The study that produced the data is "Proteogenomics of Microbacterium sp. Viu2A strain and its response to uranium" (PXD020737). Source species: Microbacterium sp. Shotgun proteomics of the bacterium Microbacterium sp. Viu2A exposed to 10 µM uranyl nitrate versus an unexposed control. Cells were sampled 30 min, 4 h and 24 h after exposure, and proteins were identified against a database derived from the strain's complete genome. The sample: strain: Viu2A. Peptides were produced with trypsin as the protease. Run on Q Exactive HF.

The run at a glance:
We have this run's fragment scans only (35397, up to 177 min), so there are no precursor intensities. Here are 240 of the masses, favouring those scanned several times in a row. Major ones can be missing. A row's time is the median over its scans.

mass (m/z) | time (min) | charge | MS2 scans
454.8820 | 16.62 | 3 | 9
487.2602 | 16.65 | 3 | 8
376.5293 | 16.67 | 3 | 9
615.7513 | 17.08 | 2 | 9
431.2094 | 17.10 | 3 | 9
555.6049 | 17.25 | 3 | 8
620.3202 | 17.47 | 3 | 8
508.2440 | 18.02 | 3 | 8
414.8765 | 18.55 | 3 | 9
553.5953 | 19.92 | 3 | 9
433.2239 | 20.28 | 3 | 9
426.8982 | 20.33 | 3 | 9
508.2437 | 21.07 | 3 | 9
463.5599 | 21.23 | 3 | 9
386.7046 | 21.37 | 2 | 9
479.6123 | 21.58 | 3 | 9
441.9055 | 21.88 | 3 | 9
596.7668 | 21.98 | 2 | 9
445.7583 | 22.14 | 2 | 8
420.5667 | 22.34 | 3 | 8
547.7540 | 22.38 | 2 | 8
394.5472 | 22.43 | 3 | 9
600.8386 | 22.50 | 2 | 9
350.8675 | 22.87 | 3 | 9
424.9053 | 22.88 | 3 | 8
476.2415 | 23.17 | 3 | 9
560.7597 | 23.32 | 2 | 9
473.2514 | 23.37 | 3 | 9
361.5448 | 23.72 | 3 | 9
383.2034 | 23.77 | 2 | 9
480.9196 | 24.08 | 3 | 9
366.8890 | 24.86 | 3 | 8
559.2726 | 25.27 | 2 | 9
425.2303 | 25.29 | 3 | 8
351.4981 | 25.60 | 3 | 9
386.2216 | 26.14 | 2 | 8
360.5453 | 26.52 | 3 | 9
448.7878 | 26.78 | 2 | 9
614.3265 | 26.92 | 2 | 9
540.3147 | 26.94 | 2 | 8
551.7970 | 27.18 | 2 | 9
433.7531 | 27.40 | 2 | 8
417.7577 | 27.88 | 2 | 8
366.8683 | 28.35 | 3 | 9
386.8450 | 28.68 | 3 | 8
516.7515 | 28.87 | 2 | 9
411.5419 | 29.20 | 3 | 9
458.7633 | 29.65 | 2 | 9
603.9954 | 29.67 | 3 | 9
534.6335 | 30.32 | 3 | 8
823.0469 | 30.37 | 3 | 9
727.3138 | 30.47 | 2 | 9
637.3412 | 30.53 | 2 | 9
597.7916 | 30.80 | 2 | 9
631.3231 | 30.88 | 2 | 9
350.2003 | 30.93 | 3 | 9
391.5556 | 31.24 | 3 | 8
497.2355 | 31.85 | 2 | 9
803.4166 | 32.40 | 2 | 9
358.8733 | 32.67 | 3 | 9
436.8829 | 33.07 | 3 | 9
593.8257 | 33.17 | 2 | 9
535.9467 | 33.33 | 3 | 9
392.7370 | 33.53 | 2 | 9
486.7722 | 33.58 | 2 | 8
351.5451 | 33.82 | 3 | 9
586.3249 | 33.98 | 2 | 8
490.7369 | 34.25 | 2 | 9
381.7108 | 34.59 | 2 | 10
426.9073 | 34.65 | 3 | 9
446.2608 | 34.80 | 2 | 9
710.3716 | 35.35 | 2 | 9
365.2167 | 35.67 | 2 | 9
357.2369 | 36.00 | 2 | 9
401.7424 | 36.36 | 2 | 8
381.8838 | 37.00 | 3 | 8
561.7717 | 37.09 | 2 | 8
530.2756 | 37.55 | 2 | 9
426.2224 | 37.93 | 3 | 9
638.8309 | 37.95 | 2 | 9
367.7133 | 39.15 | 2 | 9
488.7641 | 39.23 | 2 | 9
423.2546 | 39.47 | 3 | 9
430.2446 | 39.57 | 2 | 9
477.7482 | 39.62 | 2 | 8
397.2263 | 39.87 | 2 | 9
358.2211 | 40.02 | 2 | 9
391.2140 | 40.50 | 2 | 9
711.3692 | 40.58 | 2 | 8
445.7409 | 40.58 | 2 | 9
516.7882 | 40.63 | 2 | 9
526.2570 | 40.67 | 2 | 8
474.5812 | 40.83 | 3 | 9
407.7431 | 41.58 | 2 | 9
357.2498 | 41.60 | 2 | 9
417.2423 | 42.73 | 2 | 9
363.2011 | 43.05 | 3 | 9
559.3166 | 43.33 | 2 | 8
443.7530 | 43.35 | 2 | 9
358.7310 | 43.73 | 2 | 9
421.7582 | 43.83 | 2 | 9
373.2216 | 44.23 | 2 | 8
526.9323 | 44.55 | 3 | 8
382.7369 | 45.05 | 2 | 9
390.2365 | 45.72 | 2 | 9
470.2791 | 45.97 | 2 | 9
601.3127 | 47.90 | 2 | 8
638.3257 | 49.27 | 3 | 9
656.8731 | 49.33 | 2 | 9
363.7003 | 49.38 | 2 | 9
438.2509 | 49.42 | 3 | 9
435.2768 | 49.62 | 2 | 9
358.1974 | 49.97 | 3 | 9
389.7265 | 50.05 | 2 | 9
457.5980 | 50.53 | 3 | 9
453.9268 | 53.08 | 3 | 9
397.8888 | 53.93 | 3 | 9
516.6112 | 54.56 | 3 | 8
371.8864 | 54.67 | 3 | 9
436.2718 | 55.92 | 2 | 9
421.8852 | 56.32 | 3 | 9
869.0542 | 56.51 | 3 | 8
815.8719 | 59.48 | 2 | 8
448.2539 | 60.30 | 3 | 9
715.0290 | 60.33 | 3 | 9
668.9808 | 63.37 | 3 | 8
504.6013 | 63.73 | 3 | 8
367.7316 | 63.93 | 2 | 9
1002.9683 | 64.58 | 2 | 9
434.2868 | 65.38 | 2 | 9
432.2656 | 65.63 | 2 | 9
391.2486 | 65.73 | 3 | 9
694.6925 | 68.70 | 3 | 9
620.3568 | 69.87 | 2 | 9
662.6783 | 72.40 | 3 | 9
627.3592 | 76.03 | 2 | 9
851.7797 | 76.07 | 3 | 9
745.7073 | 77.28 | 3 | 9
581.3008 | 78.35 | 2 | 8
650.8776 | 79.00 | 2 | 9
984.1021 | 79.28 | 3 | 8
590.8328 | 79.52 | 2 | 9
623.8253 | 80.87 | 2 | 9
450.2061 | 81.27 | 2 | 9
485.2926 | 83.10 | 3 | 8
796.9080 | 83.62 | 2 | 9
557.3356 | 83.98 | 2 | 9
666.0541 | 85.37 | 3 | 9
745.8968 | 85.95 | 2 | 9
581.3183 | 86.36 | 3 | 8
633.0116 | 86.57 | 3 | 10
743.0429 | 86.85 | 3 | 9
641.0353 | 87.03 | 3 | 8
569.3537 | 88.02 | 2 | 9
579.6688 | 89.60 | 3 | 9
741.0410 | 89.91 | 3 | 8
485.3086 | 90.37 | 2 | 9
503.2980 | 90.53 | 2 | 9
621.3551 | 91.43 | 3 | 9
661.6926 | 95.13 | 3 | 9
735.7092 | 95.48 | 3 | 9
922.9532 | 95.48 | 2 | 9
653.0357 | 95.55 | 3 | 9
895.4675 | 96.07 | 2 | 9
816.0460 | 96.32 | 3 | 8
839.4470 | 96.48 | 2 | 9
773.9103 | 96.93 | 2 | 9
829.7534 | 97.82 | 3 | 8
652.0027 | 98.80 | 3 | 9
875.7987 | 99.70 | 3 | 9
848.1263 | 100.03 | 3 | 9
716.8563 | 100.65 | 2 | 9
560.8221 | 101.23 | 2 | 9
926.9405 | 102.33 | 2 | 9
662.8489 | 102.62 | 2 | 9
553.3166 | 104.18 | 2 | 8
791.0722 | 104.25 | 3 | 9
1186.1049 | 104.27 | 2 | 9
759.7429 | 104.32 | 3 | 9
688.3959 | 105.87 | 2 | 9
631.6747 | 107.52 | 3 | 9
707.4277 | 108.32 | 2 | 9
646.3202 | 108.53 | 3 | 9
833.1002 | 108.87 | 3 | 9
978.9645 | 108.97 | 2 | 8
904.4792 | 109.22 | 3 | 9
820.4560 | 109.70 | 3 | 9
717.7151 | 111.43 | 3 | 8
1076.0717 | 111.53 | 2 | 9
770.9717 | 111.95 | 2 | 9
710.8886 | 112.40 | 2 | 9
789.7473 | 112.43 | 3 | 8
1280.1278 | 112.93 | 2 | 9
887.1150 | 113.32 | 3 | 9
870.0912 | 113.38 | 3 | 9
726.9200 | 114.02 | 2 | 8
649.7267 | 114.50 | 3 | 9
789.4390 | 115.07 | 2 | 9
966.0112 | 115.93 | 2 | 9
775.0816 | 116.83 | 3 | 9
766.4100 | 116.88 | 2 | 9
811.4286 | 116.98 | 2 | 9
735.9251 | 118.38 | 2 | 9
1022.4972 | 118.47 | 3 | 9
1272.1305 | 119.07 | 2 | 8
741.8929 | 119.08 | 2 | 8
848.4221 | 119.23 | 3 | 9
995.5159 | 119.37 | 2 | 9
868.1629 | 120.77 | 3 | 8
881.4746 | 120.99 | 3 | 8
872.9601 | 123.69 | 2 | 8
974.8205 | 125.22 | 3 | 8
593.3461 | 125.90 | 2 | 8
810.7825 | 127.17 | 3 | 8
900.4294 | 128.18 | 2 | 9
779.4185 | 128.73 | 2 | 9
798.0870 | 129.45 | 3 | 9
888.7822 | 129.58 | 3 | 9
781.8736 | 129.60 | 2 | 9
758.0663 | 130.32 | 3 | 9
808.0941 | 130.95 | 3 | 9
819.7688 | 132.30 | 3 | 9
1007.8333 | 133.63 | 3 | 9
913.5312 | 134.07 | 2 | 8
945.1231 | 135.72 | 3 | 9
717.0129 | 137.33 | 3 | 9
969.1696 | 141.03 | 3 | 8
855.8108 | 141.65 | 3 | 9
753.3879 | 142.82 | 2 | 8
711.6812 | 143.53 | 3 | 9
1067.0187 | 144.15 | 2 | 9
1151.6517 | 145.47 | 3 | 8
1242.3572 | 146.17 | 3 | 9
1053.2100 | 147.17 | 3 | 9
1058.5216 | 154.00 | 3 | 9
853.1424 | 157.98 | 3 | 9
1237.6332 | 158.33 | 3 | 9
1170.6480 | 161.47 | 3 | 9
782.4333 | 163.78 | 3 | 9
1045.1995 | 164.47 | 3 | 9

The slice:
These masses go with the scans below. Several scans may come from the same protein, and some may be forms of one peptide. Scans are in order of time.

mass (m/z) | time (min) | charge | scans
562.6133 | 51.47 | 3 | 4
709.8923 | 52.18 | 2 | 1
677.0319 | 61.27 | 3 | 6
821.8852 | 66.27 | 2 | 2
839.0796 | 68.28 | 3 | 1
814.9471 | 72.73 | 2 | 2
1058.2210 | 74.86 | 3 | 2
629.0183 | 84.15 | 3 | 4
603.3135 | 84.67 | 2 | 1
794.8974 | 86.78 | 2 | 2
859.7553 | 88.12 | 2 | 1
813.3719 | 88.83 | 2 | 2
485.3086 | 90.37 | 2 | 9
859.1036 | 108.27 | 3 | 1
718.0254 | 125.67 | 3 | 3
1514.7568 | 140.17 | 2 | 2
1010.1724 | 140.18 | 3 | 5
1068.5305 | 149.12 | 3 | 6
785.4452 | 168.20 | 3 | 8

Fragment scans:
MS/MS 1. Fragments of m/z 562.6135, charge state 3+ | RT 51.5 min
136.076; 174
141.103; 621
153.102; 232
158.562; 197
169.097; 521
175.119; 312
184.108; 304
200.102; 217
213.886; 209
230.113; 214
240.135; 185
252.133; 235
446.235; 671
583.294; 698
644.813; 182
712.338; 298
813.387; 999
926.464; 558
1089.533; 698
Fragment annotation: immonium Y 136.08, int(PA-CO) 141.10, int(PA) 169.10, y1 175.12, int(AQ) 200.10, b3 230.11, int(PAA) 240.14, y4 446.24, y5 583.29, y11++ 644.81, y6 712.34, y7 813.39, y8 926.46, y9 1089.53
Proposed peptide: AGTPAAQYLTEHGVDR
Estimated confidence: 99%

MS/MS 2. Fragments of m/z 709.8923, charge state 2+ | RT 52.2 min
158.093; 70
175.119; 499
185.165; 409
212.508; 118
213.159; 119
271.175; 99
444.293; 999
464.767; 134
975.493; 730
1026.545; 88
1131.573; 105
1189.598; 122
Fragment annotation: y1-NH3 158.09, y1 175.12, a2 185.17, b2 213.16, y2-NH3 271.18, y4 444.29, y8++ 464.77, b8 975.49, y9-NH3 1026.55, b10 1131.57, y10-NH3 1189.60
Proposed peptide: VIYDRNVDGVLR
Estimated confidence: 90%

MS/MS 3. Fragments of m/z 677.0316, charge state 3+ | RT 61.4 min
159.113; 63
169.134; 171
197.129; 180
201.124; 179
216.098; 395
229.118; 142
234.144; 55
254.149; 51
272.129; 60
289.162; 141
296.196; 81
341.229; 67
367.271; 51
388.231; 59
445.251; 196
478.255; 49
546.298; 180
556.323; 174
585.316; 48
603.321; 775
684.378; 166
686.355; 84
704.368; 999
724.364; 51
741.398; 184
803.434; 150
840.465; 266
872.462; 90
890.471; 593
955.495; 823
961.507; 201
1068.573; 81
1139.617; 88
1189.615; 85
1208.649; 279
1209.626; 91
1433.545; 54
Fragment annotation: int(VT) 201.12, int(SQ) 216.10, int(DL) 229.12, y3 289.16, b3 341.23, y4 388.23, y5 445.25, b9++ 478.26, y6 546.30, b5 556.32, y7-H2O 585.32, y7 603.32, b6 684.38, y8-H2O 686.36, y8 704.37, b7-NH3 724.36, b7 741.40, y9 803.43, b8 840.47, y10-H2O 872.46, y10 890.47, b9 955.50, y11 961.51, b10 1068.57, b11 1139.62, y13 1189.62, b12-H2O 1208.65, b12-NH3 1209.63
Proposed peptide: RLASQQGVDLASVTGTGVGGR
Estimated confidence: 99%

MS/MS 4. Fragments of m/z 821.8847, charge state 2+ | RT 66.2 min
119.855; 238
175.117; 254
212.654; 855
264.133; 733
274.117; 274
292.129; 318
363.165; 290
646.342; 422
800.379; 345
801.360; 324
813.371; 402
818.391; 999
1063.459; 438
Fragment annotation: y1 175.12, a2 264.13, b2-H2O 274.12, b2 292.13, b3 363.17, y4 646.34, y6-H2O 800.38, y6-NH3 801.36, p-NH3++ 813.37, y6 818.39, y8-NH3 1063.46
Proposed peptide: QYATVFDGDERWR
Estimated confidence: 90%

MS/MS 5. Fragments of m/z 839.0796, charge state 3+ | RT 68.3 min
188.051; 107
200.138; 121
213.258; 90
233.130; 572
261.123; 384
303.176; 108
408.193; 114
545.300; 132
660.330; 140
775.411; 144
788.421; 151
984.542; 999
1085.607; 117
Fragment annotation: b2 200.14, int(PY-CO) 233.13, int(PY) 261.12, y3 303.18, int(PYF) 408.19, y5 545.30, y6 660.33, y7 788.42, y9 984.54
Proposed peptide: KAPYFEGM(+15.99)TM(+15.99)ELTPVKDIEGAR
Estimated confidence: 90%

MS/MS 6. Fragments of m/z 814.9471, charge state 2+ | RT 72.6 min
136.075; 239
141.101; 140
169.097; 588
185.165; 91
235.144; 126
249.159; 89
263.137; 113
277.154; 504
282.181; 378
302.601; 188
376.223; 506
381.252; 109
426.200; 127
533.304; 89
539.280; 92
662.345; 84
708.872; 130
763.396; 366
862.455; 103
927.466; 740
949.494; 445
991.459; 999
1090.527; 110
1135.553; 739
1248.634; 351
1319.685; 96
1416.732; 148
Fragment annotation: a2 185.17, int(LPA) 282.18, b4 381.25, y5 533.30, y6 662.35, y14++ 708.87, y7 763.40, y8 862.46, y9 949.49, y11 1135.55, y12 1248.63, y13 1319.69, y14 1416.73
Proposed peptide: VLPALGESVTEGTVTR
Estimated confidence: 99%

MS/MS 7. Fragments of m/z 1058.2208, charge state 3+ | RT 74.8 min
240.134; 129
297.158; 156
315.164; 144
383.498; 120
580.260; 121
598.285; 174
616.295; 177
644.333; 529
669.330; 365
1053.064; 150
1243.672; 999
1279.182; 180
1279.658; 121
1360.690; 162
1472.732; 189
Fragment annotation: int(AAP) 240.13, int(ATAA) 315.16, b7-H2O 598.29, b7 616.30, b8-H2O 669.33, y20++ 1053.06, y11 1243.67, y26++ 1279.18
Proposed peptide: AAETATAAPAAAAPAPAPLEVSPLRGTTQPMSR
Estimated confidence: 60%
Other candidates: something else [40%]

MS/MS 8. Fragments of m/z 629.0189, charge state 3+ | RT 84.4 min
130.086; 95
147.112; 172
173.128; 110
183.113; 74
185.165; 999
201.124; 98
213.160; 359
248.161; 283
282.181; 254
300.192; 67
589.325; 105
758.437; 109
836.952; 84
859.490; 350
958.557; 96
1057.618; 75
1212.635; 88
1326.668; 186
Fragment annotation: y1-NH3 130.09, y1 147.11, int(VT-CO) 173.13, int(VT-H2O) 183.11, a2 185.17, int(VT) 201.12, b2 213.16, y2 248.16, y6 589.33, y15++ 836.95
Proposed peptide: VLLENLLRTEDGANVTK
Estimated confidence: 90%

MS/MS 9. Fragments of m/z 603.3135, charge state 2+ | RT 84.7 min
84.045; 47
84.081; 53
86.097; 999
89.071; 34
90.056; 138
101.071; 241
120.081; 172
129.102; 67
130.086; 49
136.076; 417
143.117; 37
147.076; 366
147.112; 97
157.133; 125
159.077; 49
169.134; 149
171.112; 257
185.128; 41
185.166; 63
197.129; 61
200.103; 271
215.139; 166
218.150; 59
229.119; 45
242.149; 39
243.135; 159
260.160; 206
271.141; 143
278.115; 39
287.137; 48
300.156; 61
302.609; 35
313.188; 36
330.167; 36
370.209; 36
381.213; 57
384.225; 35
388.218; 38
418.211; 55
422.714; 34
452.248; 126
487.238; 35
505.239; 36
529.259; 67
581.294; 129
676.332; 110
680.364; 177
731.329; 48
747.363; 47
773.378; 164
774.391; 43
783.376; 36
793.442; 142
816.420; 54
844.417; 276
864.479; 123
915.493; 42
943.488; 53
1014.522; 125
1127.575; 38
Fragment annotation: immonium E-H2O 84.05, immonium L/I 86.10, y1 90.06, immonium Q 101.07, immonium F 120.08, y2 147.08, a2 215.14, y3-H2O 242.15, b2 243.14, y3 260.16, int(AAQ) 271.14, int(SAQ) 287.14, int(AQL) 313.19, b3 330.17, y4-H2O 370.21, int(AAQL) 384.23, y4 388.22, b5 529.26, b6 676.33, b7 747.36
Proposed peptide: LESAQFAAQLGA
Estimated confidence: 99%

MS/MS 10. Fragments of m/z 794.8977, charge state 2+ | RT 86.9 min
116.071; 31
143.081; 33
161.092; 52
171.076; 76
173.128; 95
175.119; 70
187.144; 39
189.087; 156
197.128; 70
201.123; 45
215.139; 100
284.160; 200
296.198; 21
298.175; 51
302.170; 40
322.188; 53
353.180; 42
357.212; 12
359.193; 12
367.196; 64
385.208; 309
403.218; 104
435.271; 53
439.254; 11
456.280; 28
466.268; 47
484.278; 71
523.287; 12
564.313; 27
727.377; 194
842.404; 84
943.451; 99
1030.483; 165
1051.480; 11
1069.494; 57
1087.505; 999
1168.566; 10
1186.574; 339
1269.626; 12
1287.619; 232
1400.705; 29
Fragment annotation: a2 161.09, b2-H2O 171.08, int(TV-CO) 173.13, y1 175.12, int(TL-CO) 187.14, b2 189.09, int(TL-H2O) 197.13, int(TV) 201.12, int(TL) 215.14, b3-H2O 284.16, b3 302.17, y2 322.19, b4-H2O 385.21, b4 403.22, y3 435.27, b5-H2O 484.28, y4 564.31, y5 727.38, y6 842.40, y7 943.45, y8 1030.48, y9-H2O 1069.49, y9 1087.51, y10-H2O 1168.57, y10 1186.57, y11 1287.62, y12 1400.71
Proposed peptide: STLTVGSTDYEIFR
Estimated confidence: 99%

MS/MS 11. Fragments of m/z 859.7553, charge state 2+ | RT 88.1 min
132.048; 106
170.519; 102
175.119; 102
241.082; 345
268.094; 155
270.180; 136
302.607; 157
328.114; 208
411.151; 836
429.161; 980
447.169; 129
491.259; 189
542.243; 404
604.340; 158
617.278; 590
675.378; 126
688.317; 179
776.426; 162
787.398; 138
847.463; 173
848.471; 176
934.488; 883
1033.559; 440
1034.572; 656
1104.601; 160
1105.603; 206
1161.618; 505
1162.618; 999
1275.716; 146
Fragment annotation: no ion series assigned
Proposed peptide: no reliable match

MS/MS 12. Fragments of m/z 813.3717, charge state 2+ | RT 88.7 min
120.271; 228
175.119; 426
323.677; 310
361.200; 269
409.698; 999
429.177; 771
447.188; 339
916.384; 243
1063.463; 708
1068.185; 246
Fragment annotation: y1 175.12, y2 361.20, y6++ 409.70, b4-H2O 429.18, b4 447.19, y7-NH3 916.38, y8-NH3 1063.46
Proposed peptide: (-17.03)-QYATVFDGDERWR
Estimated confidence: 90%

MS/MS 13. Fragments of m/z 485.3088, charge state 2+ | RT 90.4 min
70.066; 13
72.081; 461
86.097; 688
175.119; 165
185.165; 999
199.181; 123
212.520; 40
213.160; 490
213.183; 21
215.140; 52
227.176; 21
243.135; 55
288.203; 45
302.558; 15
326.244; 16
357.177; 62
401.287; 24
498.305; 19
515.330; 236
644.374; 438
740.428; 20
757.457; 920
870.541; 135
Fragment annotation: immonium V 72.08, immonium L/I 86.10, y1 175.12, a2 185.17, int(LL-CO) 199.18, b2 213.16, int(LE-CO) 215.14, int(LL) 227.18, int(LE) 243.14, y2 288.20, b3 326.24, int(LEN) 357.18, y3 401.29, y4-NH3 498.31, y4 515.33, y5 644.37, y6-NH3 740.43, y6 757.46, y7 870.54
Proposed peptide: VLLENLLR
Estimated confidence: 99%

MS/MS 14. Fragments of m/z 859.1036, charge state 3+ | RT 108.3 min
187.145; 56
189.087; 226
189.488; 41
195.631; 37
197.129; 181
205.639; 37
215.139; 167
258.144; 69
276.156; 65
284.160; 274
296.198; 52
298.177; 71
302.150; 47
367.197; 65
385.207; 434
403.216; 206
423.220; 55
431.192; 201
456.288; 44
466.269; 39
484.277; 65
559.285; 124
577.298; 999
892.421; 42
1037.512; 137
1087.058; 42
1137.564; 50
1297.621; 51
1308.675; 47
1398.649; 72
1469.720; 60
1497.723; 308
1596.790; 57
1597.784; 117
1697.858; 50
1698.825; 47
Compared with scan 10, the neutral mass is about 986.51 Da heavier. Recurring here: scan 10's b2 and b4. Moved by the same mass: scan 10's y2 to 1308.68 (y11 here).
Fragment annotation: int(TL-CO) 187.15, b2 189.09, int(VP) 197.13, int(TL) 215.14, y2-H2O 258.14, y2 276.16, b3-H2O 284.16, int(TVP) 298.18, int(PGF) 302.15, b4-H2O 385.21, b4 403.22, y3 423.22, int(PGFE) 431.19, b5-H2O 484.28, y5-H2O 559.29, y5 577.30, y18++ 1037.51, y19++ 1087.06, y20++ 1137.56, y11 1308.68
Proposed peptide: STLTVGSTDYEIFRIDTVPGFEK
Estimated confidence: 90%

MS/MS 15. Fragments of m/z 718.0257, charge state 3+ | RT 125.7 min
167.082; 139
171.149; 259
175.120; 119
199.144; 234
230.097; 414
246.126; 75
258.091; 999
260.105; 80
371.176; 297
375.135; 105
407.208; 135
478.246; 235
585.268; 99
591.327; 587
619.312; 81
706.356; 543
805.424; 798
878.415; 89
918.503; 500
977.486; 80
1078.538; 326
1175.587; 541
Fragment annotation: a2 171.15, y1 175.12, b2 199.14, int(PC(+57.02)-CO) 230.10, int(PC(+57.02)) 258.09, int(MQ) 260.11, int(PC(+57.02)I) 371.18, int(MQD) 375.14, y3 407.21, y4 478.25, int(PC(+57.02)IVD) 585.27, y5 591.33, y6 706.36, y7 805.42, b8 878.42, y8 918.50, b9 977.49, y9 1078.54, y10 1175.59
Proposed peptide: VVMQDFTGVPC(+57.02)IVDLATMR
Estimated confidence: 99%

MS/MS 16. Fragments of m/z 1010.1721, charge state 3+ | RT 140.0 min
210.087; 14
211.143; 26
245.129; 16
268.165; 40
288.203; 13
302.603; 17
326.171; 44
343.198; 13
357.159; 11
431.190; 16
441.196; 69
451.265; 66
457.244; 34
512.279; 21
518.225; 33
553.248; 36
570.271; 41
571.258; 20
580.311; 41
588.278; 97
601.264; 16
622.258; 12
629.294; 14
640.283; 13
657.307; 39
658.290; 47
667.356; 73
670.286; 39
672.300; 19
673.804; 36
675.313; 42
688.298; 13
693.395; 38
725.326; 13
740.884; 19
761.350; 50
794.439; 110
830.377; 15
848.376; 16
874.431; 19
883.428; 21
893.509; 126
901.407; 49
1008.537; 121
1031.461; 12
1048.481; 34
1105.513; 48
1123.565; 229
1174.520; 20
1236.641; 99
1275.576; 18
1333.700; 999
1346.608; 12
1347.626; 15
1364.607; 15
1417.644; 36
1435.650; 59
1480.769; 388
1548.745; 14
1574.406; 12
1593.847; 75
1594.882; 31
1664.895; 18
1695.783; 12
Fragment annotation: int(PI) 211.14, int(FP) 245.13, b3-H2O 268.17, y2 288.20, int(PID) 326.17, b4 343.20, int(PEFG) 431.19, int(PIDD) 441.20, y3 451.27, b5 457.24, int(PEFGS) 518.23, b6-H2O 570.27, b6-NH3 571.26, y4 580.31, b6 588.28, b7-H2O 657.31, b7-NH3 658.29, y11++ 667.36, b7 675.31, y5 693.40, y12++ 740.88, y6 794.44, y7 893.51, b9 901.41, y8 1008.54, b10-NH3 1031.46, b10 1048.48, b11 1105.51, y9 1123.57, b12-H2O 1174.52, y10 1236.64, b13-H2O 1275.58, y11 1333.70, b14-H2O 1346.61, b14 1364.61, b15-H2O 1417.64, b15 1435.65, y12 1480.77, b16 1548.75, y13 1593.85, y14 1664.90, b17 1695.78
Proposed peptide: ATIGNMSPEFGSTAAIFPIDDVTLEYLR
Estimated confidence: 99%

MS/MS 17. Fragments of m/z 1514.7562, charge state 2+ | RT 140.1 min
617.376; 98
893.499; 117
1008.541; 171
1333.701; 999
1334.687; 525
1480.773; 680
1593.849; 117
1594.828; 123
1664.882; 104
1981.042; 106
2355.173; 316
Same neutral mass as scan 16, at another charge and at about the same time. Recurring here: scan 16's y7, y8, y11, y12, y13 and y14.
Fragment annotation: y7 893.50, y8 1008.54, y11 1333.70, y12 1480.77, y13 1593.85, y14 1664.88, y18 1981.04
Proposed peptide: ATIGNMSPEFGSTAAIFPIDDVTLEYLR
Estimated confidence: 90%

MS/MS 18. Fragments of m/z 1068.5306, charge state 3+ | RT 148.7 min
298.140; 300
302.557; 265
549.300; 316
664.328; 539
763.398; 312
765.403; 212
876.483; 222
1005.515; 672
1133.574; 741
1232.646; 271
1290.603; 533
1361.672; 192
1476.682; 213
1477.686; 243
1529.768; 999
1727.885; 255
Fragment annotation: int(PAE) 298.14, y5 549.30, y6 664.33, y7 763.40, y14++ 765.40, y8 876.48, y9 1005.52, y10 1133.57, y11 1232.65, b12 1290.60, y12 1361.67, b13 1476.68, b13 isotope 1477.69, y14 1529.77, y16 1727.89
Proposed peptide: GTDGEDVFLKDIWPTPAEVQELVDSSISR
Estimated confidence: 90%

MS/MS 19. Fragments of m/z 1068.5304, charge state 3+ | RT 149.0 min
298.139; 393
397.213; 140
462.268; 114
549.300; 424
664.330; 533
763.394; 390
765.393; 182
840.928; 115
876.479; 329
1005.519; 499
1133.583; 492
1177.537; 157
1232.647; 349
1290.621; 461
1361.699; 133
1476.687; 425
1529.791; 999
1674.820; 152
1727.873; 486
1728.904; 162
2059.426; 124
Same precursor as scan 18 and at about the same time. The peaks in common include that scan's y8, y9, y10, y11, y12, y14, y14++ and y16.
Fragment annotation: int(PAE) 298.14, y4 462.27, y5 549.30, y6 664.33, y7 763.39, y14++ 765.39, y8 876.48, y9 1005.52, y10 1133.58, b11 1177.54, y11 1232.65, b12 1290.62, y12 1361.70, b13 1476.69, y14 1529.79, b15 1674.82, y16 1727.87
Proposed peptide: GTDGEDVFLKDIWPTPAEVQELVDSSISR
Estimated confidence: 90%

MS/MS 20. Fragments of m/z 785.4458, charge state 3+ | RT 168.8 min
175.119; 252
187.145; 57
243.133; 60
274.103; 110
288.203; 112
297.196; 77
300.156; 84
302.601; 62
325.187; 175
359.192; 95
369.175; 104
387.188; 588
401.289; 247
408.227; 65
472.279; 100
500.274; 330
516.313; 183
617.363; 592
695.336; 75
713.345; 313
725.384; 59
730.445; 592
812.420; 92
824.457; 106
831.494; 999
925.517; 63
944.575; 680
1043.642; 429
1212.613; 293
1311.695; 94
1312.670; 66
Fragment annotation: y1 175.12, int(EI) 243.13, int(SGE) 274.10, y2 288.20, int(GEI) 300.16, int(PAGV) 325.19, a4 359.19, b4-H2O 369.18, b4 387.19, y3 401.29, a5 472.28, b5 500.27, y4 516.31, y5 617.36, b8 725.38, y6 730.45, b9 824.46, y7 831.49, y8 944.58, y9 1043.64, b13 1212.61, b14 1311.70
Proposed peptide: LSGEIPAGVTATDVVLTITDLLR
Estimated confidence: 99%

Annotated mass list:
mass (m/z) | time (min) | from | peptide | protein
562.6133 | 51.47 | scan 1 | AGTPAAQYLTEHGVDR | Aconitate hydratase A (A0AAD3X587)
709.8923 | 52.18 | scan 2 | VIYDRNVDGVLR | Aconitate hydratase A (A0AAD3X587)
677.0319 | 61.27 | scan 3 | RLASQQGVDLASVTGTGVGGR | Dihydrolipoamide acetyltransferase component of pyruvate dehydrogenase complex (A0A4Y4BAF7)
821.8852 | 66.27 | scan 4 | QYATVFDGDERWR | Aconitate hydratase A (A0AAD3X587)
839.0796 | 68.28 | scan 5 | KAPYFEGM(+15.99)TM(+15.99)ELTPVKDIEGAR | Aconitate hydratase A (A0AAD3X587)
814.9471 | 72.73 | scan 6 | VLPALGESVTEGTVTR | Dihydrolipoamide acetyltransferase component of pyruvate dehydrogenase complex (A0A4Y4BAF7)
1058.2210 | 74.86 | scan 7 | AAETATAAPAAAAPAPAPLEVSPLRGTTQPMSR (uncertain) | Dihydrolipoamide acetyltransferase component of pyruvate dehydrogenase complex (A0A4Y4BAF7), if the peptide is right
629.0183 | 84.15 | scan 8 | VLLENLLRTEDGANVTK | Aconitate hydratase A (A0AAD3X587)
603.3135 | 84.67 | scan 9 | LESAQFAAQLGA | Dihydrolipoamide acetyltransferase component of pyruvate dehydrogenase complex (A0A4Y4BAF7)
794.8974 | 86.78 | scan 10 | STLTVGSTDYEIFR | Aconitate hydratase A (A0AAD3X587)
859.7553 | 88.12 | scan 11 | unknown | -
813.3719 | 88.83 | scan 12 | (-17.03)-QYATVFDGDERWR | Aconitate hydratase A (A0AAD3X587)
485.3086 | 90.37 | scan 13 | VLLENLLR | Aconitate hydratase A (A0AAD3X587)
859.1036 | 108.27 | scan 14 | STLTVGSTDYEIFRIDTVPGFEK | Aconitate hydratase A (A0AAD3X587)
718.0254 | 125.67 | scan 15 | VVMQDFTGVPC(+57.02)IVDLATMR | Aconitate hydratase A (A0AAD3X587)
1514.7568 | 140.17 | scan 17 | ATIGNMSPEFGSTAAIFPIDDVTLEYLR | Aconitate hydratase A (A0AAD3X587)
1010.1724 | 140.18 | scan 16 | ATIGNMSPEFGSTAAIFPIDDVTLEYLR | Aconitate hydratase A (A0AAD3X587)
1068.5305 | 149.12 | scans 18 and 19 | GTDGEDVFLKDIWPTPAEVQELVDSSISR | Aconitate hydratase A (A0AAD3X587)
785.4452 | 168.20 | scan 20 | LSGEIPAGVTATDVVLTITDLLR | Aconitate hydratase A (A0AAD3X587)

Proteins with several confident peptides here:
- Scans 1, 2, 4, 5, 8, 10, 12, 13, 14, 15, 16, 17, 18, 19 and 20: 12 peptides of Aconitate hydratase A (F6W70_08850, A0AAD3X587, Microbacterium maritypicum). These scans cover residues 11-33, 40-56, 82-100, 187-198, 250-272, 297-324, 613-641, 647-659, 680-701 and 723-738 of its 944 residues.
- Scans 3, 6 and 9: 3 peptides of Dihydrolipoamide acetyltransferase component of pyruvate dehydrogenase complex (MLI01_19820, A0A4Y4BAF7, Microbacterium maritypicum). These scans cover residues 6-21, 300-320 and 577-588 of its 588 residues. Scan 7 may belong here too.